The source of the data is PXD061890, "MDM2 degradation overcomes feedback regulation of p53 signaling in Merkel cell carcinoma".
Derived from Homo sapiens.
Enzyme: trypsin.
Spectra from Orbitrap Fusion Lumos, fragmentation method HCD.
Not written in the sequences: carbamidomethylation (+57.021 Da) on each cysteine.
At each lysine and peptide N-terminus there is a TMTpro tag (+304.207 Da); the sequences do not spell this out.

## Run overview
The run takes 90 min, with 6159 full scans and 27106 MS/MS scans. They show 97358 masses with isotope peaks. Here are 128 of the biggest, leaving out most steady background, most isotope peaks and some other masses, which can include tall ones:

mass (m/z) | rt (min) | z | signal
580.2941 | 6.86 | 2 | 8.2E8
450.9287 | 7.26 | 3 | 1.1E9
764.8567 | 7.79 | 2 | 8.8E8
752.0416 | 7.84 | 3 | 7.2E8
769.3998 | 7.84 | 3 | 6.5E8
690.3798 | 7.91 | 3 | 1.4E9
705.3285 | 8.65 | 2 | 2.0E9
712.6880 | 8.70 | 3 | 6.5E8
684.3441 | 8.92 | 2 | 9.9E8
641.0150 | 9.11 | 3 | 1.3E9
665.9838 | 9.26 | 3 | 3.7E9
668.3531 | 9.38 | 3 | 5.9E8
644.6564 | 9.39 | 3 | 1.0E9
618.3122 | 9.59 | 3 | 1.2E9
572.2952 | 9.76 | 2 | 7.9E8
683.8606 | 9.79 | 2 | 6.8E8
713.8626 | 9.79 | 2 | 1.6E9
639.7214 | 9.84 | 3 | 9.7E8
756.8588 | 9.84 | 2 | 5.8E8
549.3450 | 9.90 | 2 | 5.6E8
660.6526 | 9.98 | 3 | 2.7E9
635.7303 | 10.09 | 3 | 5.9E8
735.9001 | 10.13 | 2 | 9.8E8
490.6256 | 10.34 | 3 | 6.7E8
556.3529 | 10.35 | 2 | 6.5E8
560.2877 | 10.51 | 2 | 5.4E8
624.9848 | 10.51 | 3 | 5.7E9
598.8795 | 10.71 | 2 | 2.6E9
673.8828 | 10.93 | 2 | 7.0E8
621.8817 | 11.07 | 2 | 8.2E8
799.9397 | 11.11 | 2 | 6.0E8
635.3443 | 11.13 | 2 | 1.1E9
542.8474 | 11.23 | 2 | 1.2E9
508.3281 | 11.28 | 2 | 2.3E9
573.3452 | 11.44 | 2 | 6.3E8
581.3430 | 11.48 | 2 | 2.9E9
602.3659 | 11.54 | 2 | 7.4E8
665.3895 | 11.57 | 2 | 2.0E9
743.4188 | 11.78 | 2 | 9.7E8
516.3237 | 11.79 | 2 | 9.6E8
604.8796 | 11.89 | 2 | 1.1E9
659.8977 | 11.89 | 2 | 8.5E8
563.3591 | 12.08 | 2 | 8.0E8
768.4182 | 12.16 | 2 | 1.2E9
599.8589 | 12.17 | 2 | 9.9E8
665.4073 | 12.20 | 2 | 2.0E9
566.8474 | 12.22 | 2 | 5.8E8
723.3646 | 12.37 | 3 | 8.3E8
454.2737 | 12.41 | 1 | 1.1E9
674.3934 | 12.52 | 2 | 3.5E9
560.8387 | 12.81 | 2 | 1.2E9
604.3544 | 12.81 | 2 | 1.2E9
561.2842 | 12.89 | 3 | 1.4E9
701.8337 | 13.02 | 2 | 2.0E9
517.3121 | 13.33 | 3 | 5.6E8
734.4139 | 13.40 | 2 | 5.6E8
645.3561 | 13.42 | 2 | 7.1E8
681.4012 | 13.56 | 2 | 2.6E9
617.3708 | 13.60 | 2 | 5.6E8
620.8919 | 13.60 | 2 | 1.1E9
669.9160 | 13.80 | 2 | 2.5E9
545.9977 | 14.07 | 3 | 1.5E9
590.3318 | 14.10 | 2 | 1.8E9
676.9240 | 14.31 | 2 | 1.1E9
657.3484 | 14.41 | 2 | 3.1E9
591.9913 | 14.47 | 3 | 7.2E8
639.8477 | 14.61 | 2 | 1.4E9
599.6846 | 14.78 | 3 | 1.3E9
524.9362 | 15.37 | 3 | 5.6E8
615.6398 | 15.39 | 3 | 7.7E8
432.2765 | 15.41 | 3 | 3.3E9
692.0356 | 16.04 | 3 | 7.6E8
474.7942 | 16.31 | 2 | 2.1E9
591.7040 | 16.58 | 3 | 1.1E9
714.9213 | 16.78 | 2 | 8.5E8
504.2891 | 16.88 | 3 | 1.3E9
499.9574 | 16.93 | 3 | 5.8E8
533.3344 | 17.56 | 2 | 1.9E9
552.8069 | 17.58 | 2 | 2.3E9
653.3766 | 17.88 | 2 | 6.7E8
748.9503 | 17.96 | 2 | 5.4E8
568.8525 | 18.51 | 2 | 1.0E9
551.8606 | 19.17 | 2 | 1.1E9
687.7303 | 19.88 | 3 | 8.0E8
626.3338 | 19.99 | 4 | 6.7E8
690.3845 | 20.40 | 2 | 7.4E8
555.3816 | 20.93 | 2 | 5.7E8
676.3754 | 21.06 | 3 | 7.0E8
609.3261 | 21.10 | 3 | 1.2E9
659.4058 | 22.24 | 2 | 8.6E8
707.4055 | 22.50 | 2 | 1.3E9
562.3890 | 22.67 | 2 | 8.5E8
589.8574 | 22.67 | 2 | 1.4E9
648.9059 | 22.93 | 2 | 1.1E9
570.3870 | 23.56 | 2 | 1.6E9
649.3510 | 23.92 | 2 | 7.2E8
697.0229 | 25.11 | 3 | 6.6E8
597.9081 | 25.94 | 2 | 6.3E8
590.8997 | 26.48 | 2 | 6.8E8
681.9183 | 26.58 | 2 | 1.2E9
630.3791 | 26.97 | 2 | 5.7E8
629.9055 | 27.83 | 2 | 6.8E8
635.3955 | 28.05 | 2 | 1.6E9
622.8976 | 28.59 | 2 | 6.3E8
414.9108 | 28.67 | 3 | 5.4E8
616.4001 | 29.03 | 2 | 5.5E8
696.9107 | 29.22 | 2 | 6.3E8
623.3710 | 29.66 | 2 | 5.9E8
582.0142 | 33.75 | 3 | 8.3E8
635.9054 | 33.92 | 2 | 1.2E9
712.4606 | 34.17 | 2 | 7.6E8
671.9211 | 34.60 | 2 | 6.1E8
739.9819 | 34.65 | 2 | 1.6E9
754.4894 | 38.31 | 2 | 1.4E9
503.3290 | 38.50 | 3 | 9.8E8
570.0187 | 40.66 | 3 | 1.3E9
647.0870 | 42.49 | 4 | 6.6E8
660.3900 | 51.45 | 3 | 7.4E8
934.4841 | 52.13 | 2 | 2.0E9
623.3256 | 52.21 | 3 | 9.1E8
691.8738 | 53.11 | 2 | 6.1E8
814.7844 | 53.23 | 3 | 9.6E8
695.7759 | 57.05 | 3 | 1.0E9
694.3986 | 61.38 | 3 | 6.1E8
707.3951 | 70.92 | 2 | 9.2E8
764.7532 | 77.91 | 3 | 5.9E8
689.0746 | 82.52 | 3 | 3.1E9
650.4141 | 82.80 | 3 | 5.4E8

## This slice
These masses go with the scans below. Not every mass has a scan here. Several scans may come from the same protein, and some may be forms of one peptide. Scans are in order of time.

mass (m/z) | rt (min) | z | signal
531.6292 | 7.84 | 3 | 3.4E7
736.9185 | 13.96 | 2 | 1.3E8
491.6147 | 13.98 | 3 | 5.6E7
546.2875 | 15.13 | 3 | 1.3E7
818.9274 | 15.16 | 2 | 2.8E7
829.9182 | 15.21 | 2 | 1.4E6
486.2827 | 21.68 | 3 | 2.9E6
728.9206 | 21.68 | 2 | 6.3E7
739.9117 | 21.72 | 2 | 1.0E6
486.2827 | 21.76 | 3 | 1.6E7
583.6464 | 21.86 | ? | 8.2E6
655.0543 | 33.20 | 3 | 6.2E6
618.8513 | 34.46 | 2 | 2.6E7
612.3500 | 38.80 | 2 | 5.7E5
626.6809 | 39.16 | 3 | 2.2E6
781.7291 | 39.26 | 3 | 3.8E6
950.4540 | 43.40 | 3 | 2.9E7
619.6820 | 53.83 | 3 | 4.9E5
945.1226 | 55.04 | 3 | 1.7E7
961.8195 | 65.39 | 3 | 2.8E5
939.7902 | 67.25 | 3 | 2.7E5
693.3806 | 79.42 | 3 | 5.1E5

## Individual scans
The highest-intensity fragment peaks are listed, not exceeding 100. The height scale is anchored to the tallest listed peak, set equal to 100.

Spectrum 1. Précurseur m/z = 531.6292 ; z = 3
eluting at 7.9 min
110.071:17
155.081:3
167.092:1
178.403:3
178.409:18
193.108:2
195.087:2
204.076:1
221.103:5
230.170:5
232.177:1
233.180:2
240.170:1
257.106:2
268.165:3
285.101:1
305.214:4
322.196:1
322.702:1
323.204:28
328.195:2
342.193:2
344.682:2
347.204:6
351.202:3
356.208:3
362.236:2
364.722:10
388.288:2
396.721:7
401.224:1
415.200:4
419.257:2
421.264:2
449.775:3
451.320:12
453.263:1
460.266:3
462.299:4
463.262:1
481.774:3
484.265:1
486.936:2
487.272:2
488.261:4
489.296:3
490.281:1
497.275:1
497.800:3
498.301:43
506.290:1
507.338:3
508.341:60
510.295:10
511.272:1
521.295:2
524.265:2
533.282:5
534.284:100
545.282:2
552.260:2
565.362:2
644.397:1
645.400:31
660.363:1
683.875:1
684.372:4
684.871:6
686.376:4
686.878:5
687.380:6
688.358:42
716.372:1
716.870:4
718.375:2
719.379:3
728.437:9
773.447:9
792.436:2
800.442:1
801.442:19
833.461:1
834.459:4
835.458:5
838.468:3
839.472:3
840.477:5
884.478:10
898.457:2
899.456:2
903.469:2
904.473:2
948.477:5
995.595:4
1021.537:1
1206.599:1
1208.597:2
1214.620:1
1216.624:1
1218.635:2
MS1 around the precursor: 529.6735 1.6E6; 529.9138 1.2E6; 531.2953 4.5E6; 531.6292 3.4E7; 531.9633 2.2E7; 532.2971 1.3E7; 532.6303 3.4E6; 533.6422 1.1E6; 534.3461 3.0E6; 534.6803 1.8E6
Peak assignments: H immonium = 110.071 | internal-PG = 155.081 | internal-HG-CO = 167.092 | internal-HG = 195.087 | internal-M[+15.9949]H-CO = 257.106 | internal-PGL = 268.165 | internal-M[+15.9949]H = 285.101 | whole tag = 305.214 | y3++ = 323.204 | b1 = 362.236 | y4-CH4SO++ = 364.722 | y4++ = 396.721 | internal-PGLM[+15.9949] = 415.200 | b2 = 419.257 | y5-CH4SO++ = 421.264 | y6-CH4SO++ = 449.775 | y1 = 451.320 | y5++ = 453.263 | y6++ = 481.774 | a3 = 506.290 | y2 = 508.341 | parent-CH4SO+++ = 510.295 | b3 = 534.284 | internal-PGLM[+15.9949]H = 552.260 | y3 = 645.400 | a5 = 660.363 | b5 = 688.358 | y4-CH4SO = 728.437 | a6 = 773.447 | y4 = 792.436 | b6 = 801.442 | b7-CH4SO = 884.478 | b7 = 948.477 | y7-CH4SO = 995.595 | b8-CH4SO = 1021.537 | y9-NH3 = 1214.620
Peptide candidates:
  GGDPGLM[+15.9949]HGK	near certain, 99%
Protein: Retinol dehydrogenase 14 (RDH14, Q9HBH5)

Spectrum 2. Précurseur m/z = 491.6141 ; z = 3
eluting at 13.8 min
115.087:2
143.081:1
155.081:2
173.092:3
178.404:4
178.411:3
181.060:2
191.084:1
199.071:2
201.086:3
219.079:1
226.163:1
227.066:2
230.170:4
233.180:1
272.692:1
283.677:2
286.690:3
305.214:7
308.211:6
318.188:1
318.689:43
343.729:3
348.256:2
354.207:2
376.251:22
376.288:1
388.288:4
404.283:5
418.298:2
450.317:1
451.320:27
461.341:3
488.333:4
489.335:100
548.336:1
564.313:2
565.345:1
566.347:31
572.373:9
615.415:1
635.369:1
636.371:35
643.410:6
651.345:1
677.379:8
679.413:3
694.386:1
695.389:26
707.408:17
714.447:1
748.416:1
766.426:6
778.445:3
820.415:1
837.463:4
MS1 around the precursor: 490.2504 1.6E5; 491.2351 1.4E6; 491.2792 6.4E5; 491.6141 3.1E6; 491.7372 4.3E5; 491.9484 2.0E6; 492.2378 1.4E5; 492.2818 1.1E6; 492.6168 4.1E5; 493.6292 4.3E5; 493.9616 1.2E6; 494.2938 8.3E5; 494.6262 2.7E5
Peak assignments: internal-AA-CO = 115.087 | internal-AA = 143.081 | internal-AE-CO = 173.092 | internal-M[+15.9949]A-CO = 191.084 | internal-AE = 201.086 | internal-M[+15.9949]A = 219.079 | y1++ = 226.163 | y2++ = 283.677 | whole tag = 305.214 | a1 = 348.256 | b1 = 376.251 | y1 = 451.320 | a2 = 461.341 | b2 = 489.335 | y2-H2O = 548.336 | y2 = 566.347 | b3-CH4SO = 572.373 | b3 = 636.371 | b4-CH4SO = 643.410 | y3-H2O = 677.379 | a4 = 679.413 | y3 = 695.389 | b4 = 707.408 | b5-CH4SO = 714.447 | y4-H2O = 748.416 | y4 = 766.426 | b5 = 778.445 | y5 = 837.463
Peptide candidates:
  ALM[+15.9949]AAEDK	near certain, 99%
Protein: Isoform 3 of Tropomyosin alpha-1 chain (TPM1, P09493-3) (or a close relative)

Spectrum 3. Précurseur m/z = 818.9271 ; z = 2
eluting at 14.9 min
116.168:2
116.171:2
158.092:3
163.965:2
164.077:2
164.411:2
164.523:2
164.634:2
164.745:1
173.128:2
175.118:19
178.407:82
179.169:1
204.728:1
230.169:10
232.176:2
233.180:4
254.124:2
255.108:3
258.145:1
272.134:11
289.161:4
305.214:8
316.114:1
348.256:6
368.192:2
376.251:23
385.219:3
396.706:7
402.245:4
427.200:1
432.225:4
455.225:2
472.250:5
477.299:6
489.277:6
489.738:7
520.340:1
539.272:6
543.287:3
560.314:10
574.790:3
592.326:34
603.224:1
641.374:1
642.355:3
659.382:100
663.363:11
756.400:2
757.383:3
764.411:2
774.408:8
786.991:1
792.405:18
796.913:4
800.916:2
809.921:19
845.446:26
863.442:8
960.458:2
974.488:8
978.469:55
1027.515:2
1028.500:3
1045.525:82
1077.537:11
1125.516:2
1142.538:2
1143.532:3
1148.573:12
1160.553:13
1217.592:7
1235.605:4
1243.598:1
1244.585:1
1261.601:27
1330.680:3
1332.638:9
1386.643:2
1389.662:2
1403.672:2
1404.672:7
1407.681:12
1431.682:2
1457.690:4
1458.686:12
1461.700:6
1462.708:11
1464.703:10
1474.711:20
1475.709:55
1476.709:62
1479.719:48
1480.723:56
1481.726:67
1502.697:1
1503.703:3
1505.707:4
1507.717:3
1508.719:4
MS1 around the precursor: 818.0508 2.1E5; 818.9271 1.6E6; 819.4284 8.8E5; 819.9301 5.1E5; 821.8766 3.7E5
Peak assignments: y1-NH3 = 158.092 | y1 = 175.118 | internal-VAS = 258.145 | y2-NH3 = 272.134 | y2 = 289.161 | whole tag = 305.214 | internal-DAE = 316.114 | a1 = 348.256 | b1 = 376.251 | y3-NH3 = 385.219 | y3 = 402.245 | y4-NH3 = 472.250 | b2 = 477.299 | y4 = 489.277 | y5-NH3 = 543.287 | y5 = 560.314 | b3 = 592.326 | y6-H2O = 641.374 | y6-NH3 = 642.355 | y6 = 659.382 | b4 = 663.363 | y7-H2O = 756.400 | y7-NH3 = 757.383 | a5 = 764.411 | y7 = 774.408 | b5 = 792.405 | parent-H2O++ = 809.921 | y8 = 845.446 | b6 = 863.442 | b7-H2O = 960.458 | y9 = 974.488 | b7 = 978.469 | y10-H2O = 1027.515 | y10-NH3 = 1028.500 | y10 = 1045.525 | b8 = 1077.537 | y11-H2O = 1142.538 | y11-NH3 = 1143.532 | b9 = 1148.573 | y11 = 1160.553 | b10-H2O = 1217.592 | b10 = 1235.605 | y12-H2O = 1243.598 | y12-NH3 = 1244.585 | y12 = 1261.601 | b11-H2O = 1330.680
Peptide candidates:
  ATDAEADVASLNR	near certain, 99%
Protein: Isoform 3 of Tropomyosin alpha-1 chain (TPM1, P09493-3) (or a close relative)

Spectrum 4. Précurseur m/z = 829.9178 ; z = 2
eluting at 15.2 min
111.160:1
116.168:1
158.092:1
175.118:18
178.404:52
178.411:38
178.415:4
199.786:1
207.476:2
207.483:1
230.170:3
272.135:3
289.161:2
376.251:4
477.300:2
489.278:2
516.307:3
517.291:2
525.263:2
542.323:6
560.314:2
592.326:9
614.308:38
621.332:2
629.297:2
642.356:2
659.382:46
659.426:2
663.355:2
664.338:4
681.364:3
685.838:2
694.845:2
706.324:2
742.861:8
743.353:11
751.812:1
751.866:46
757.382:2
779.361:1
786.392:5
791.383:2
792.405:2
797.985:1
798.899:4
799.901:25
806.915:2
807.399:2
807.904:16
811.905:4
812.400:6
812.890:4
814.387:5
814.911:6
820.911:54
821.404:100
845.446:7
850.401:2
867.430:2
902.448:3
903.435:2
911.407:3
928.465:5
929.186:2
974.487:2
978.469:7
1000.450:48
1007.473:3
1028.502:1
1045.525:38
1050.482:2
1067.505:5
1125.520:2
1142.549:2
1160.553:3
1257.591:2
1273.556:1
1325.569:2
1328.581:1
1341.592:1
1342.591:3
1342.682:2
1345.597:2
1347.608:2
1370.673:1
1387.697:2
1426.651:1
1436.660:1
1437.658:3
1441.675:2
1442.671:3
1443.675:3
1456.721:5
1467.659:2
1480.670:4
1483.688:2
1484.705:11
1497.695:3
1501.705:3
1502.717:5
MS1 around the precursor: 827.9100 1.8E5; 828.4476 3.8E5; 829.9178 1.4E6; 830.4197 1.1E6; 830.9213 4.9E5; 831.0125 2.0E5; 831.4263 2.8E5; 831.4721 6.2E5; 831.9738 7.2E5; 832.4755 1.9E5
Against scan 3, this peptide measures about 21.98 Da heavier. Recurring here: scan 3's y1, y2, y4, y5, y6, y8, y9 and y10. Moved by the same mass: scan 3's b3 to 614.308, b5 to 814.387, b7 to 1000.450, b10 to 1257.591.
Peak assignments: y1-NH3 = 158.092 | y1 = 175.118 | y2-NH3 = 272.135 | y2 = 289.161 | b1 = 376.251 | b2 = 477.300 | y4 = 489.278 | y5 = 560.314 | b3 = 614.308 | y6-NH3 = 642.356 | y6 = 659.382 | y7-NH3 = 757.382 | a5 = 786.392 | b5 = 814.387 | parent-H2O++ = 820.911 | parent-NH3++ = 821.404 | y8 = 845.446 | y9 = 974.487 | b7 = 1000.450 | y10-NH3 = 1028.502 | y10 = 1045.525 | b10 = 1257.591 | a11 = 1342.682 | b11 = 1370.673 | a12 = 1456.721 | b12 = 1484.705
Peptide candidates:
  ATDAEADVASLNR + a sodium ion in place of a proton (+21.982 Da) (site open)	very likely, 90%
Protein: Isoform 3 of Tropomyosin alpha-1 chain (TPM1, P09493-3) (or a close relative)

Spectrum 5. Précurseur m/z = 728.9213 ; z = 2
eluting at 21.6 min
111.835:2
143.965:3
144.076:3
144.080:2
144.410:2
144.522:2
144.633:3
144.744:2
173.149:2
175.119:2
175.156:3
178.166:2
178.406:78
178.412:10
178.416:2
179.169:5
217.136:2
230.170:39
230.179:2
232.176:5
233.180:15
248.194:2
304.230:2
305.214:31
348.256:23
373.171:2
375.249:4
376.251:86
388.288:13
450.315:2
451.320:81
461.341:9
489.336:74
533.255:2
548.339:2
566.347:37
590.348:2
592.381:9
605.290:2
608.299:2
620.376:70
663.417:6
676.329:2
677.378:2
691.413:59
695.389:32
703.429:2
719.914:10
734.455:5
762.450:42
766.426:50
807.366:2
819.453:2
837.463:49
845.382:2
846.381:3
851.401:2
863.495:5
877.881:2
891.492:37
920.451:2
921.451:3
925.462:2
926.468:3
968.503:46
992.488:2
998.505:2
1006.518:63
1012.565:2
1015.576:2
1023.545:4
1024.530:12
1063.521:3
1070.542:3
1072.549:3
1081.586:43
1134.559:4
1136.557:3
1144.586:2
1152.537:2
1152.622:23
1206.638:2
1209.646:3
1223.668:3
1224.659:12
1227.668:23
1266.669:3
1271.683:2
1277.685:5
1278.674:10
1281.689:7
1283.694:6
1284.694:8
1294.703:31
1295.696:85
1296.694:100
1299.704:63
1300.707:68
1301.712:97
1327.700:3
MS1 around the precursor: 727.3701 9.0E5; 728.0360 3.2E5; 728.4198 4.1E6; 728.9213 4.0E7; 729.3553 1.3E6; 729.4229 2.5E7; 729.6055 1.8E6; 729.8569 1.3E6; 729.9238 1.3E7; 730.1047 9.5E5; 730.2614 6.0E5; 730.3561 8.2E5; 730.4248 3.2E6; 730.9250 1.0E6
Relative to scan 2, this peptide measures about 15.99 Da lighter. The peaks in common include scan 2's b1, b2, y1, y2, y3, y4 and y5. Moved by the same mass: scan 2's b3 to 620.376, b4 to 691.413, b5 to 762.450.
Peak assignments: whole tag = 305.214 | a1 = 348.256 | b1 = 376.251 | y1 = 451.320 | a2 = 461.341 | b2 = 489.336 | y2-H2O = 548.339 | y2 = 566.347 | a3 = 592.381 | b3 = 620.376 | a4 = 663.417 | y3-H2O = 677.378 | b4 = 691.413 | y3 = 695.389 | parent-H2O++ = 719.914 | a5 = 734.455 | b5 = 762.450 | y4 = 766.426 | y5-H2O = 819.453 | y5 = 837.463 | a6 = 863.495 | b6 = 891.492 | y6 = 968.503 | b7 = 1006.518 | y7 = 1081.586
Peptide candidates:
  ALMAAEDK	near certain, 99%
Protein: Isoform 3 of Tropomyosin alpha-1 chain (TPM1, P09493-3) (or a close relative)

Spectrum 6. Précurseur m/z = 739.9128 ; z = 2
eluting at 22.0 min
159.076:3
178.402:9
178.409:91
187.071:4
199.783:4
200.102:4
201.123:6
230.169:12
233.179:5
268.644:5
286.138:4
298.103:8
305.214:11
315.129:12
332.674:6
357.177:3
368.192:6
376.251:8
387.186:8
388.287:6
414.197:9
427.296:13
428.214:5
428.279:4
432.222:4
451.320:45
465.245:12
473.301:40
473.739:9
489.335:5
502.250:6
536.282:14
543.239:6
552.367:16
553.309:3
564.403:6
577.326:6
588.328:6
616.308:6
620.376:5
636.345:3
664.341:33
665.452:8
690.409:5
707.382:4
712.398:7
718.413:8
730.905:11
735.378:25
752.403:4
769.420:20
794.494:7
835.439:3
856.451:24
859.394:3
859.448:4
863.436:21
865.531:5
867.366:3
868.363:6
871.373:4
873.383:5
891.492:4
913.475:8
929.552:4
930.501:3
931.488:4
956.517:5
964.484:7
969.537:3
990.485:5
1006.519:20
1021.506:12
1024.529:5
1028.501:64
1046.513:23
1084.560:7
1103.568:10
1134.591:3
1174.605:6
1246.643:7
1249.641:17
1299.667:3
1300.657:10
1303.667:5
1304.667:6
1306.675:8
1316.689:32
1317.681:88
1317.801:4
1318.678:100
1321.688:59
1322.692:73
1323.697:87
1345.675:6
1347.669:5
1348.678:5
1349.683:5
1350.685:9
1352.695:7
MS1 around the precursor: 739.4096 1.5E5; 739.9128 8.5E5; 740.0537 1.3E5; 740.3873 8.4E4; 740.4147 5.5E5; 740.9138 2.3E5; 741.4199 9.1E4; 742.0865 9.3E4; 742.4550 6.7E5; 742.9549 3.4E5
Peak assignments: whole tag = 305.214 | b1 = 376.251 | y1 = 451.320 | b2 = 489.335 | y2 = 588.328 | b3 = 620.376 | parent-H2O++ = 730.905 | y5 = 859.448 | b6 = 891.492 | y6 = 990.485 | b7 = 1028.501 | y7 = 1103.568
Peptide candidates:
  ALMAAEDK with a sodium ion in place of a proton (+21.982 Da); the site is not settled	toss-up, 40%
  anything else	toss-up, 60%
Protein: Isoform 3 of Tropomyosin alpha-1 chain (TPM1, P09493-3) (or a close relative), if the peptide is right

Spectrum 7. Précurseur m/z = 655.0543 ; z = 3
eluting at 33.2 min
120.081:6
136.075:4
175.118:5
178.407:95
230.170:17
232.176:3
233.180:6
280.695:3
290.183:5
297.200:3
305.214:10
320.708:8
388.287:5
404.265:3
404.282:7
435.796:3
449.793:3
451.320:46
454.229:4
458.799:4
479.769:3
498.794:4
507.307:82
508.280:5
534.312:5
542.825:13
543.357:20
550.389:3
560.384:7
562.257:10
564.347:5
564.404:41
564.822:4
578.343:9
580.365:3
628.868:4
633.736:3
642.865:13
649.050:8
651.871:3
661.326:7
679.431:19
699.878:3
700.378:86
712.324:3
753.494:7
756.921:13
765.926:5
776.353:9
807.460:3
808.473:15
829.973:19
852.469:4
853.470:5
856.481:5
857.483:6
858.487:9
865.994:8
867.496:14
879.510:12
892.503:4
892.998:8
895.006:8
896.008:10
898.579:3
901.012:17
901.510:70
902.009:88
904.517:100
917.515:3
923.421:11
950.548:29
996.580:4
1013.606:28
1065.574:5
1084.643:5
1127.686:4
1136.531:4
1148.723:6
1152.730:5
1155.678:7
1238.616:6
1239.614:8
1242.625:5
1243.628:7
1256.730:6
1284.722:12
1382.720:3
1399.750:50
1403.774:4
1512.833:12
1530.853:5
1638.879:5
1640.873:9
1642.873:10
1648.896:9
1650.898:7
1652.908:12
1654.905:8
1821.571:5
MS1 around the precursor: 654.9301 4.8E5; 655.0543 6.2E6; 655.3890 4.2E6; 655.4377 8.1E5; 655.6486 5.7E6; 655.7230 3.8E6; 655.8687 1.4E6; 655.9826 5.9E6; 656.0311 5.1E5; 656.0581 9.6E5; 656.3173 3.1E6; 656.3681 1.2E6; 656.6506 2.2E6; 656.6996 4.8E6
Peak assignments: b2++ = 280.695 | whole tag = 305.214 | b3-NH3++ = 320.708 | b1 = 404.282 | b5++ = 449.793 | y1 = 451.320 | internal-PLQD = 454.229 | b6-NH3++ = 498.794 | b6++ = 507.307 | b7-NH3++ = 534.312 | b7++ = 542.825 | b2-NH3 = 543.357 | b2 = 560.384 | y2 = 564.404 | b8++ = 578.343 | b9++ = 642.865 | parent-H2O+++ = 649.050 | y3 = 679.431 | b10++ = 700.378 | b4-NH3 = 753.494 | b11++ = 756.921 | y4 = 808.473 | y5 = 879.510 | b5 = 898.579 | y6 = 950.548 | b6-NH3 = 996.580 | b6 = 1013.606 | y7 = 1065.574 | b7 = 1084.643 | a8 = 1127.686 | b8 = 1155.678 | a9 = 1256.730 | b9 = 1284.722 | b10-NH3 = 1382.720 | b10 = 1399.750 | y10 = 1403.774 | b11 = 1512.833
Peptide candidates:
  VRPLQDAAEDLK	near certain, 99%
Protein: E3 ubiquitin-protein ligase TRIM11 (TRIM11, Q96F44)

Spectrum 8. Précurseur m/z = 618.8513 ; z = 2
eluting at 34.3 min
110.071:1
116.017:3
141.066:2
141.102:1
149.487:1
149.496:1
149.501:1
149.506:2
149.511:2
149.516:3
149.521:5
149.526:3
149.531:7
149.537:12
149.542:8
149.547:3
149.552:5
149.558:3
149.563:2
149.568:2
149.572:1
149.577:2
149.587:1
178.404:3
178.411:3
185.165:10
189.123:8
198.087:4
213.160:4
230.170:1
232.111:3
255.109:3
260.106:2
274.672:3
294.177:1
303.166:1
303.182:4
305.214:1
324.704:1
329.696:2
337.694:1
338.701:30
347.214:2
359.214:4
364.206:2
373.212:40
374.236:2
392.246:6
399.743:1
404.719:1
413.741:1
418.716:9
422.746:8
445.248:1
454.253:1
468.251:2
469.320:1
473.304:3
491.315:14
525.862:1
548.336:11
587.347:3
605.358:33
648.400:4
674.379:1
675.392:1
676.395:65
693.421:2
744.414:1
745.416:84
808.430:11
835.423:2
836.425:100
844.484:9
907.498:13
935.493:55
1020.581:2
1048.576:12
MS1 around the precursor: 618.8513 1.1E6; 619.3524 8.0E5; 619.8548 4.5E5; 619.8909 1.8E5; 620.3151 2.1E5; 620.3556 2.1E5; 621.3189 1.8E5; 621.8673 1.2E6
Peak assignments: internal-VL-CO = 185.165 | y2 = 189.123 | internal-VL = 213.160 | internal-CV-CO = 232.111 | internal-CV = 260.106 | whole tag = 305.214 | b1 = 392.246 | b2-H2O = 473.304 | b2 = 491.315 | b3 = 548.336 | b4-H2O = 587.347 | b4 = 605.358 | a5 = 648.400 | b5 = 676.395 | a6 = 808.430 | b6 = 836.425 | a7 = 907.498 | b7 = 935.493 | a8 = 1020.581 | b8 = 1048.576
Peptide candidates:
  SVGGACVLVA	near certain, 99%
Protein: Large ribosomal subunit protein uL15 (RPL27A, P46776)

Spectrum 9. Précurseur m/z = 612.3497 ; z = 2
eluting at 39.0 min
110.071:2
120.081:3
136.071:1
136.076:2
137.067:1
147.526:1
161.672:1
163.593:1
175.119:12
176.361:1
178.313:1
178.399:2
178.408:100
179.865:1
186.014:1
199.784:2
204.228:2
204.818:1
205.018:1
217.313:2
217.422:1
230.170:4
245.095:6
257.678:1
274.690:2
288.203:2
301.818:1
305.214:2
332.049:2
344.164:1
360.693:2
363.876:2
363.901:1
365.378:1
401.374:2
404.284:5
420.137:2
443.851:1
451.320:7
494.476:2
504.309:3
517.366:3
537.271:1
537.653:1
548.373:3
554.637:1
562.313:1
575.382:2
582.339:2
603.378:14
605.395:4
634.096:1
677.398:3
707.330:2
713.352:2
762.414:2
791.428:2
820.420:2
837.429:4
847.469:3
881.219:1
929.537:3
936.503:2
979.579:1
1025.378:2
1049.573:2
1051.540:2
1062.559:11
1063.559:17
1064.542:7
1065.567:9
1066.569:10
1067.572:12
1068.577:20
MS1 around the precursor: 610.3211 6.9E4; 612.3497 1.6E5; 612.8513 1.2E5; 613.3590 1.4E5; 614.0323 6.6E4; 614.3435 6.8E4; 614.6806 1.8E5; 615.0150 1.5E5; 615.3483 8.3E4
Peak assignments: y1 = 175.119 | y2 = 288.203 | whole tag = 305.214 | b1 = 404.284 | b2 = 517.366 | b3 = 677.398 | y5 = 707.330 | y6 = 820.420 | b4 = 837.429 | b5 = 936.503 | b6 = 1049.573
Peptide candidates:
  VLCCVLR	likely, 70%
  anything else	long shot, 30%
Protein: Constitutive coactivator of PPAR-gamma-like protein 1 (FAM120A, Q9NZB2), if the peptide is right

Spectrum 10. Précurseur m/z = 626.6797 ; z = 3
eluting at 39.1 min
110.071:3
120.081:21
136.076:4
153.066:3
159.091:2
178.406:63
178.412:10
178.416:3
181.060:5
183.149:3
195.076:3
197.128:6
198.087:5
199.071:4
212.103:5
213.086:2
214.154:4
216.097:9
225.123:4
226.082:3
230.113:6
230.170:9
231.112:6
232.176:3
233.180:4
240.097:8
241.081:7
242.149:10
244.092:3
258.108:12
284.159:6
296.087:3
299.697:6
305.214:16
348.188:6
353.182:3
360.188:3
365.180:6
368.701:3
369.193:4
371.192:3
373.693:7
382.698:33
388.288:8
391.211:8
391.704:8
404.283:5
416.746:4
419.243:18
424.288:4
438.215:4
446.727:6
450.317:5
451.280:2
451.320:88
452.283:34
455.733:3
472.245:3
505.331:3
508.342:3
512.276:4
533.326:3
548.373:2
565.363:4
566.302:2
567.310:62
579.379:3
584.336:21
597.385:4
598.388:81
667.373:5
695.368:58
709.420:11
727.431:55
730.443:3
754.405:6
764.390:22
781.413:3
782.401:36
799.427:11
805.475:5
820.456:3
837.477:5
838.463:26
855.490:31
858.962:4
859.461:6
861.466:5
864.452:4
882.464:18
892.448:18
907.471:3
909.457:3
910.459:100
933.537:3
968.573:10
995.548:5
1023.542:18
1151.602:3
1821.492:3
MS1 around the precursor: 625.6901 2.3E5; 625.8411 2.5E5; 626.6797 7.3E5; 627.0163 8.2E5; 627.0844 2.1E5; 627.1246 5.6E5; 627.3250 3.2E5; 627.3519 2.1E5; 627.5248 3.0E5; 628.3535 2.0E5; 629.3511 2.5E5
Peak assignments: F immonium = 120.081 | internal-QS-H2O = 198.087 | internal-QI-CO = 214.154 | internal-QS = 216.097 | internal-QE-CO = 230.113 | internal-QE-H2O = 240.097 | internal-QI = 242.149 | internal-DQ = 244.092 | internal-QE = 258.108 | y2++ = 299.697 | whole tag = 305.214 | internal-IQE-H2O = 353.182 | internal-IQE = 371.192 | y4-H2O++ = 419.243 | a1 = 424.288 | y1 = 451.320 | b1 = 452.283 | b2 = 567.310 | y2 = 598.388 | a3 = 667.373 | b3 = 695.368 | y3-H2O = 709.420 | y3 = 727.431 | a4 = 754.405 | b4-H2O = 764.390 | b4 = 782.401 | y4-H2O = 837.477 | y4-NH3 = 838.463 | y4 = 855.490 | a5 = 882.464 | b5-H2O = 892.448 | b5 = 910.459 | y5 = 968.573 | a6 = 995.548 | b6 = 1023.542 | b7 = 1151.602
Peptide candidates:
  FDQSQIQEFK	near certain, 99%
Protein: Myosin regulatory light chain 12A (MYL12A, P19105) (or a close relative)

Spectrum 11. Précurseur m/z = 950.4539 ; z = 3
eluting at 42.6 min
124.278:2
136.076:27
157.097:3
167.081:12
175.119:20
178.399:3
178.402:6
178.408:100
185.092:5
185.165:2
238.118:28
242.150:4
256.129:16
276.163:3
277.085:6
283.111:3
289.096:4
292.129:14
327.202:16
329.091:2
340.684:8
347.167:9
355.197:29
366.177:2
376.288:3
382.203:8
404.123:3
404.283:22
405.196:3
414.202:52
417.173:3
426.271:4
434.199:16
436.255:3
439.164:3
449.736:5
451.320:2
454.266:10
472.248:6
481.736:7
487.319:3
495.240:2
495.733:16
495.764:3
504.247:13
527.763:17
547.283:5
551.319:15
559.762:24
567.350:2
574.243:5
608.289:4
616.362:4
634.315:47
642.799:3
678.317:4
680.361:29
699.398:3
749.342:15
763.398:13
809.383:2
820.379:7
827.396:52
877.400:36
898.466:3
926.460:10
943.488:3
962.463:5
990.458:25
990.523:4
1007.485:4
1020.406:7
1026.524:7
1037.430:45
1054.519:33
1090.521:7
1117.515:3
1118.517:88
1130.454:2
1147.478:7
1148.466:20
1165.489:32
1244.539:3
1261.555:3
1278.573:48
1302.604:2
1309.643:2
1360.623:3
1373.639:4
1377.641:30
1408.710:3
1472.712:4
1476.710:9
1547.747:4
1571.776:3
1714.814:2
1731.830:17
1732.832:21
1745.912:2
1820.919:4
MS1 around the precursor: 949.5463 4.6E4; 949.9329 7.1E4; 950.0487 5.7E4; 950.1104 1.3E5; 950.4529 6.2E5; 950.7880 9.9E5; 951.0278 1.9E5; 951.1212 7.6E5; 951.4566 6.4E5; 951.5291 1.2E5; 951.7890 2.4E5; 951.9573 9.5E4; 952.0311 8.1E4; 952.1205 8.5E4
Peak assignments: Y immonium = 136.076 | internal-PS-CO = 157.097 | internal-PS-H2O = 167.081 | y1 = 175.119 | internal-PS = 185.092 | internal-PSA-H2O = 238.118 | internal-LQ = 242.150 | internal-PSA = 256.129 | internal-M[+15.9949]E = 277.085 | internal-QC = 289.096 | internal-YQ = 292.129 | y3 = 347.167 | internal-PSAV = 355.197 | a1 = 376.288 | internal-CGAD = 404.123 | b1 = 404.283 | y4-NH3 = 417.173 | y4 = 434.199 | internal-M[+15.9949]YQ = 439.164 | internal-PSAVV = 454.266 | b2-CH4SO = 487.319 | y5 = 547.283 | b2 = 551.319 | internal-PSAVVL = 567.350 | y11-H2O++ = 574.243 | b3-CH4SO = 616.362 | y6 = 634.315 | b3 = 680.361 | y7 = 749.342 | b4-CH4SO = 763.398 | b4-H2O = 809.383 | y8 = 820.379 | b4 = 827.396 | y9 = 877.400 | b5-CH4SO = 926.460 | a5 = 962.463 | b5 = 990.458 | y10-NH3 = 1020.406 | y10 = 1037.430 | b6-CH4SO = 1054.519 | a6 = 1090.521 | b6 = 1118.517 | y11-H2O = 1147.478 | y11-NH3 = 1148.466 | y11 = 1165.489 | y12-NH3 = 1261.555 | y12 = 1278.573 | b8 = 1302.604 | b9-CH4SO = 1309.643 | y13-NH3 = 1360.623 | b9 = 1373.639 | y13 = 1377.641 | b10-CH4SO = 1408.710 | b10 = 1472.712 | y14 = 1476.710 | y15 = 1547.747 | b11 = 1571.776 | y17-NH3 = 1714.814 | y17 = 1731.830 | y17 iso1 = 1732.832
Peptide candidates:
  VM[+15.9949]EM[+15.9949]YQPSAVVLQCGADSLSGDR	near certain, 99%
Protein: Histone deacetylase 2 (HDAC2, Q92769)

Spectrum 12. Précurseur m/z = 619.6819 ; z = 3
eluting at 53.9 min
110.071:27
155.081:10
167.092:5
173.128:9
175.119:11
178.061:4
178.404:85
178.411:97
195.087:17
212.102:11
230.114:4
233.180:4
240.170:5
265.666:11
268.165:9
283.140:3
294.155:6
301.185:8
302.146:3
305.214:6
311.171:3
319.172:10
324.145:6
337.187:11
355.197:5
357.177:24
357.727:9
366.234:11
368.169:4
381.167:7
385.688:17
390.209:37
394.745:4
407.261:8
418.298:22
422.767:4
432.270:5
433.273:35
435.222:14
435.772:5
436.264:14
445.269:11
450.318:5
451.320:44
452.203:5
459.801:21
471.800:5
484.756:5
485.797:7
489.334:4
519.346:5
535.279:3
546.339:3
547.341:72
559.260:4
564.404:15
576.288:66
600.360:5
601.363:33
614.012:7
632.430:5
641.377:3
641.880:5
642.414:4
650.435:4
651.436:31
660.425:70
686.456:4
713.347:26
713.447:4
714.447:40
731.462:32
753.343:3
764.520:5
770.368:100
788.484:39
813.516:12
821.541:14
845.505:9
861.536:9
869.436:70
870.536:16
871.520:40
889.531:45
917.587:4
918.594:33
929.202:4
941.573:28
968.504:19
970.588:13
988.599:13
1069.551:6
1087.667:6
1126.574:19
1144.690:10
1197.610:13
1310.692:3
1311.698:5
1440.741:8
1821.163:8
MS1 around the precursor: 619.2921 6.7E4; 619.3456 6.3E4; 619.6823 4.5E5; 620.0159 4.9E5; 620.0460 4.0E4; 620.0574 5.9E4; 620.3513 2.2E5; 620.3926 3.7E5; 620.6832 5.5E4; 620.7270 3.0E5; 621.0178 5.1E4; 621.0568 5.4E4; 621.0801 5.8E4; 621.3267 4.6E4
Peak assignments: H immonium = 110.071 | internal-GH-CO = 167.092 | y1 = 175.119 | internal-GH = 195.087 | internal-AGT-H2O = 212.102 | internal-AGT = 230.114 | internal-VGH = 294.155 | y3-NH3 = 302.146 | whole tag = 305.214 | y3 = 319.172 | internal-HW = 324.145 | y6++ = 357.177 | internal-GHW = 381.167 | y7++ = 385.688 | y4 = 390.209 | b1 = 418.298 | y8++ = 435.222 | internal-GHWA = 452.203 | y9++ = 484.756 | a2 = 519.346 | y10++ = 535.279 | b2 = 547.341 | y5-NH3 = 559.260 | y5 = 576.288 | a3 = 632.430 | b10++ = 641.377 | b3-H2O = 642.414 | b3 = 660.425 | y6 = 713.347 | b4-H2O = 713.447 | b4 = 731.462 | y7-NH3 = 753.343 | y7 = 770.368 | b5 = 788.484 | a6 = 861.536 | y8 = 869.436 | b6-H2O = 871.520 | b6 = 889.531 | y9 = 968.504 | b7-H2O = 970.588 | b7 = 988.599 | y10 = 1069.551 | b8 = 1087.667 | y11 = 1126.574 | b9 = 1144.690 | y12 = 1197.610 | y13 = 1310.692 | y13 iso1 = 1311.698
Peptide candidates:
  LEIAGTVVGHWAGSR	near certain, 99%
Protein: Constitutive coactivator of PPAR-gamma-like protein 1 (FAM120A, Q9NZB2)

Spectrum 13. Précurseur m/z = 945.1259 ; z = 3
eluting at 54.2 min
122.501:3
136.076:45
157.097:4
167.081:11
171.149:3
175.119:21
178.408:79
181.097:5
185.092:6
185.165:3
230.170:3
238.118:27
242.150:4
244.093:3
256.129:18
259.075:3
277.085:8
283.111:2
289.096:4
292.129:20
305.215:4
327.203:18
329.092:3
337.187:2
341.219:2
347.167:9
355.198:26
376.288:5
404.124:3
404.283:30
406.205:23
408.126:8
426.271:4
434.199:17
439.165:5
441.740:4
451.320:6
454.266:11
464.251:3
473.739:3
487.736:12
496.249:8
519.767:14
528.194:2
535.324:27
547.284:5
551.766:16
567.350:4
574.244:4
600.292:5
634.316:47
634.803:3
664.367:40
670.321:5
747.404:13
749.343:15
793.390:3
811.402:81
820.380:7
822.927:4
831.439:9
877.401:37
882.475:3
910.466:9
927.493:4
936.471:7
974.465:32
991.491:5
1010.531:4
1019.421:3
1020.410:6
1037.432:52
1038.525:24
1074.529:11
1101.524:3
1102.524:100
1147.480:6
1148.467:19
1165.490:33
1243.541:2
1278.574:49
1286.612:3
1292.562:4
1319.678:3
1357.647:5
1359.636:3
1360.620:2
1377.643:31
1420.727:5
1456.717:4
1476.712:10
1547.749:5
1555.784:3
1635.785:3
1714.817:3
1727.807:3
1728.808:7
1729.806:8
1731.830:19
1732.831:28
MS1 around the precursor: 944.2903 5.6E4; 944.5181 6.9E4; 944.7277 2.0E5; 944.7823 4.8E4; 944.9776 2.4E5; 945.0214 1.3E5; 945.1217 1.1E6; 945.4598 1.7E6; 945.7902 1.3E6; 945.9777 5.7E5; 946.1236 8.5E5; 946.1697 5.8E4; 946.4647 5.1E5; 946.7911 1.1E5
Relative to scan 11, this peptide measures about 15.98 Da lighter. Recurring here: that scan's y9, y10, y11, y12, y13, y14, y15 and y17. Shifted by that mass: scan 11's b2 to 535.324, b3 to 664.367, b4 to 811.402, b5 to 974.465, b6 to 1102.524.
Peak assignments: Y immonium = 136.076 | internal-PS-CO = 157.097 | internal-PS-H2O = 167.081 | y1 = 175.119 | internal-PS = 185.092 | internal-PSA-H2O = 238.118 | internal-LQ = 242.150 | internal-GAD = 244.093 | internal-PSA = 256.129 | internal-EM[+15.9949]-H2O = 259.075 | internal-EM[+15.9949] = 277.085 | internal-QC = 289.096 | internal-YQ = 292.129 | whole tag = 305.215 | internal-VLQ = 341.219 | y3 = 347.167 | internal-PSAV = 355.198 | a1 = 376.288 | internal-CGAD = 404.124 | b1 = 404.283 | internal-MEM[+15.9949] = 408.126 | y4 = 434.199 | internal-M[+15.9949]YQ = 439.165 | internal-PSAVV = 454.266 | b2 = 535.324 | y5 = 547.284 | internal-PSAVVL = 567.350 | y11-H2O++ = 574.244 | y6 = 634.316 | b3 = 664.367 | b4-CH4SO = 747.404 | y7 = 749.343 | b4-H2O = 793.390 | b4 = 811.402 | y8 = 820.380 | y9 = 877.401 | b5-CH4SO = 910.466 | b5 = 974.465 | y10-H2O = 1019.421 | y10-NH3 = 1020.410 | y10 = 1037.432 | b6-CH4SO = 1038.525 | a6 = 1074.529 | b6 = 1102.524 | y11-H2O = 1147.480 | y11-NH3 = 1148.467 | y11 = 1165.490 | y12 = 1278.574 | b8 = 1286.612 | b9 = 1357.647 | y13-H2O = 1359.636 | y13-NH3 = 1360.620 | y13 = 1377.643 | b10 = 1456.717 | y14 = 1476.712 | y15 = 1547.749 | b11 = 1555.784 | y17-NH3 = 1714.817 | y17 = 1731.830 | y17 iso1 = 1732.831
Peptide candidates:
  VMEM[+15.9949]YQPSAVVLQCGADSLSGDR	near certain, 99%
Protein: Histone deacetylase 2 (HDAC2, Q92769)

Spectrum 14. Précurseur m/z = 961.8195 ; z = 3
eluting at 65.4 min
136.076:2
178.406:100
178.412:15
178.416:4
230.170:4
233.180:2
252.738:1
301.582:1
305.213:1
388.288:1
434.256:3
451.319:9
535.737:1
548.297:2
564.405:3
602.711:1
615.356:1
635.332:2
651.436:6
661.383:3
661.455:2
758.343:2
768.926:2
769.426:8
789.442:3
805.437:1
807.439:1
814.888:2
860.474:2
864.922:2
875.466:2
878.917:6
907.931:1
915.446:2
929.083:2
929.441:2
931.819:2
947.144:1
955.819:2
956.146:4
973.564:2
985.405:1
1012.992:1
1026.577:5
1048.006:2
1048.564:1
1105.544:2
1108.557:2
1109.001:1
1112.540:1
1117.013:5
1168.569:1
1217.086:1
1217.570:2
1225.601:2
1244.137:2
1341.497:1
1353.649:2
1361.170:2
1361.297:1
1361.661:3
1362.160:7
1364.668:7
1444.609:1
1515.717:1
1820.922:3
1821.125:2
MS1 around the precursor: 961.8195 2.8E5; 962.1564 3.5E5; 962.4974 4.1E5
Peak assignments: Y immonium = 136.076 | whole tag = 305.213 | b1 = 434.256 | y1 = 451.319 | b2 = 548.297 | y2 = 564.405 | y3 = 651.436 | b3 = 661.383 | b4 = 789.442 | b5 = 860.474 | parent-H2O+++ = 955.819 | parent-NH3+++ = 956.146 | b6 = 973.564 | y6 = 1026.577 | y15++ = 1048.006 | y17++ = 1168.569 | y18-NH3++ = 1217.086 | y18++ = 1225.601
Peptide candidates:
  ENIQALCECALQTPYDSLK with a sodium ion in place of a proton (+21.982 Da) (unlocalised)	very likely, 90%
Protein: Integrator complex subunit 7 (INTS7, Q9NVH2)

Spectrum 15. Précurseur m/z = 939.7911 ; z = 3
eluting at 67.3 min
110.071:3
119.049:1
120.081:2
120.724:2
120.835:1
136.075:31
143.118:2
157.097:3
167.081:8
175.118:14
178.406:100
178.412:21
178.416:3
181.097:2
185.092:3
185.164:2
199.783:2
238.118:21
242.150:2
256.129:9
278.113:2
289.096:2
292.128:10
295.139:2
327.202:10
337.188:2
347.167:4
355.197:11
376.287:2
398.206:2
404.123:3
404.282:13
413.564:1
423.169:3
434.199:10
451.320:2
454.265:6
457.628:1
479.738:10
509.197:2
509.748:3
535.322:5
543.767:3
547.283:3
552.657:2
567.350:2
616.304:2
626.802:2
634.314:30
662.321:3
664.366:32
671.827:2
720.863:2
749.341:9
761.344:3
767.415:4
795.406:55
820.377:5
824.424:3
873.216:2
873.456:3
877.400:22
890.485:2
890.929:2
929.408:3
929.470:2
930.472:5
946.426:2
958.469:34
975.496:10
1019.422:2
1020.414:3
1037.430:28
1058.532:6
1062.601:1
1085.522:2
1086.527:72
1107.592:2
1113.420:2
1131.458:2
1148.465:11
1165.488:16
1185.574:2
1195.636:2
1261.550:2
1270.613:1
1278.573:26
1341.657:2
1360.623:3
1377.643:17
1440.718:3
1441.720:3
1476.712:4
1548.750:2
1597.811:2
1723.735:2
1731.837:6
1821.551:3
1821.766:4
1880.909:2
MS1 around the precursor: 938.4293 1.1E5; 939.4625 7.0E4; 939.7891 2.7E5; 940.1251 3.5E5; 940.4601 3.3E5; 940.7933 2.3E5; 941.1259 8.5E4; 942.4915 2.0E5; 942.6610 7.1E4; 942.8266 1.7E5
Against scan 13, this peptide measures about 16.00 Da lighter. Shared peaks include that scan's y8, y9, y10, y11, y12, y13, y14 and y17. Moved by the same mass: scan 13's b4 to 795.406, b5 to 958.469, b6 to 1086.527, b8 to 1270.613, b9 to 1341.657.
Peak assignments: Y immonium = 136.075 | internal-PS-CO = 157.097 | internal-PS-H2O = 167.081 | y1 = 175.118 | internal-PS = 185.092 | internal-PSA-H2O = 238.118 | internal-LQ = 242.150 | internal-PSA = 256.129 | internal-QC = 289.096 | internal-YQ = 292.128 | y3 = 347.167 | internal-PSAV = 355.197 | a1 = 376.287 | internal-CGAD = 404.123 | b1 = 404.282 | internal-MYQ = 423.169 | y4 = 434.199 | internal-PSAVV = 454.265 | b2 = 535.322 | y5 = 547.283 | internal-PSAVVL = 567.350 | y6-H2O = 616.304 | y6 = 634.314 | b3 = 664.366 | y7 = 749.341 | a4 = 767.415 | b4 = 795.406 | y8 = 820.377 | y9 = 877.400 | a5 = 930.472 | b5 = 958.469 | y10-H2O = 1019.422 | y10 = 1037.430 | a6 = 1058.532 | b6 = 1086.527 | y11-NH3 = 1148.465 | y11 = 1165.488 | y12-NH3 = 1261.550 | b8 = 1270.613 | y12 = 1278.573 | b9 = 1341.657 | y13-NH3 = 1360.623 | y13 = 1377.643 | b10 = 1440.718 | b10 iso1 = 1441.720 | y14 = 1476.712 | y17 = 1731.837
Peptide candidates:
  VMEMYQPSAVVLQCGADSLSGDR	near certain, 99%
Protein: Histone deacetylase 2 (HDAC2, Q92769)

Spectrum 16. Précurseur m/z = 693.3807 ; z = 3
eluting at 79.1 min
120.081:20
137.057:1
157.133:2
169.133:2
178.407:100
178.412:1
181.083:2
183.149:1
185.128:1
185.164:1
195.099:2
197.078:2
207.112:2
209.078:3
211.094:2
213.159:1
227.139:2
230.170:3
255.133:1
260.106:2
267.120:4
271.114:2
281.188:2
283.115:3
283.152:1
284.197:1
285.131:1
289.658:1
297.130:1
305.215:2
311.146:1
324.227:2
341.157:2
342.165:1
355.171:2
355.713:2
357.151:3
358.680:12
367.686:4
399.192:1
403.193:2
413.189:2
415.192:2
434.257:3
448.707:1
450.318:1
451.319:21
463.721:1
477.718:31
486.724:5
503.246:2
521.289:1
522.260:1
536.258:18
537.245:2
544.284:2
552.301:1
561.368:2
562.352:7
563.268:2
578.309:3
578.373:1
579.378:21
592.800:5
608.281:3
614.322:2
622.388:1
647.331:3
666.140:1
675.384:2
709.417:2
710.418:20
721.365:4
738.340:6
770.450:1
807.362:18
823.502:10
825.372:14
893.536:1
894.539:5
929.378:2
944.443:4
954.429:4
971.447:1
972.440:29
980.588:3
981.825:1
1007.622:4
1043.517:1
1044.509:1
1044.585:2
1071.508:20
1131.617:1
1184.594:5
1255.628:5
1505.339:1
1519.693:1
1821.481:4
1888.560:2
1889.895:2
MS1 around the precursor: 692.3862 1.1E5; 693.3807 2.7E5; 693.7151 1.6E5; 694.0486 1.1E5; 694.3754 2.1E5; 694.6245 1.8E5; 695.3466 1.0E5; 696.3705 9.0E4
Peak assignments: F immonium = 120.081 | internal-LA-CO = 157.133 | internal-LA = 185.128 | internal-VL-CO = 185.164 | internal-VL = 213.159 | internal-MQ = 260.106 | internal-VLA = 284.197 | whole tag = 305.215 | y3++ = 355.713 | b1 = 434.257 | y1 = 451.319 | b2 = 521.289 | y2-H2O = 561.368 | y2-NH3 = 562.352 | b3 = 578.309 | y2 = 579.378 | y3 = 710.418 | b4 = 738.340 | b5-H2O = 807.362 | y4 = 823.502 | b5 = 825.372 | y5 = 894.539 | a6 = 944.443 | b6-H2O = 954.429 | b6 = 972.440 | y6 = 1007.622 | a7 = 1043.517 | b7 = 1071.508 | b8 = 1184.594 | b9 = 1255.628
Peptide candidates:
  ESGCSFVLALMQK	near certain, 99%
Protein: Calpain-1 catalytic subunit (CAPN1, P07384)

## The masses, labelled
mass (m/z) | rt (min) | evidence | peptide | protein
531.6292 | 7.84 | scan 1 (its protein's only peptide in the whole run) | GGDPGLM[+15.9949]HGK | RDH14 (rests on one peptide)
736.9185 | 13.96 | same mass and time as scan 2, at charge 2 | ALM[+15.9949]AAEDK | TPM1 (or a close relative)
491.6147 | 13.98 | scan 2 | ALM[+15.9949]AAEDK | TPM1 (or a close relative)
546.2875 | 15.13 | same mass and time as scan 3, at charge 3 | ATDAEADVASLNR | TPM1 (or a close relative)
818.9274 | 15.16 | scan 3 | ATDAEADVASLNR | TPM1 (or a close relative)
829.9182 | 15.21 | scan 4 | ATDAEADVASLNR and a sodium ion in place of a proton (+21.982 Da), position not fixed by the fragments | TPM1 (or a close relative)
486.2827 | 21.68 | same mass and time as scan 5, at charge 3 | ALMAAEDK | TPM1 (or a close relative)
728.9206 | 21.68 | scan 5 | ALMAAEDK | TPM1 (or a close relative)
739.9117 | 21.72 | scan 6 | ALMAAEDK plus a sodium ion in place of a proton (+21.982 Da), site not determined (only a guess) | TPM1 (or a close relative), if the peptide is right
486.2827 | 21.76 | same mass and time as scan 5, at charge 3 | ALMAAEDK | TPM1 (or a close relative)
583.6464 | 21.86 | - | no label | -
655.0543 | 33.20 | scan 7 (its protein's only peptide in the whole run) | VRPLQDAAEDLK | TRIM11 (rests on one peptide)
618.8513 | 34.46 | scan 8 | SVGGACVLVA | RPL27A
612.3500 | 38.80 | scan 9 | VLCCVLR (uncertain) | FAM120A, if the peptide is right
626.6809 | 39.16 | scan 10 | FDQSQIQEFK | MYL12A (or a close relative)
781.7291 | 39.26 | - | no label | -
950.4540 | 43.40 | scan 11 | VM[+15.9949]EM[+15.9949]YQPSAVVLQCGADSLSGDR | HDAC2
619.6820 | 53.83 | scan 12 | LEIAGTVVGHWAGSR | FAM120A
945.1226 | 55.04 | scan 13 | VMEM[+15.9949]YQPSAVVLQCGADSLSGDR | HDAC2
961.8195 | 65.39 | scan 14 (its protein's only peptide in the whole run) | ENIQALCECALQTPYDSLK with a sodium ion in place of a proton (+21.982 Da) (unlocalised) | INTS7 (rests on one peptide)
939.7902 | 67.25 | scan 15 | VMEMYQPSAVVLQCGADSLSGDR | HDAC2
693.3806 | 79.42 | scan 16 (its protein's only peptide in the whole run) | ESGCSFVLALMQK | CAPN1 (rests on one peptide)

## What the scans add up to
- Scans 2, 3, 4 and 5: 2 peptides of Isoform 3 of Tropomyosin alpha-1 chain (TPM1, P09493-3). These scans cover residues 78-90 and 206-213 of its 284 residues. Each could also come from a close relative. Scan 6 may belong here too.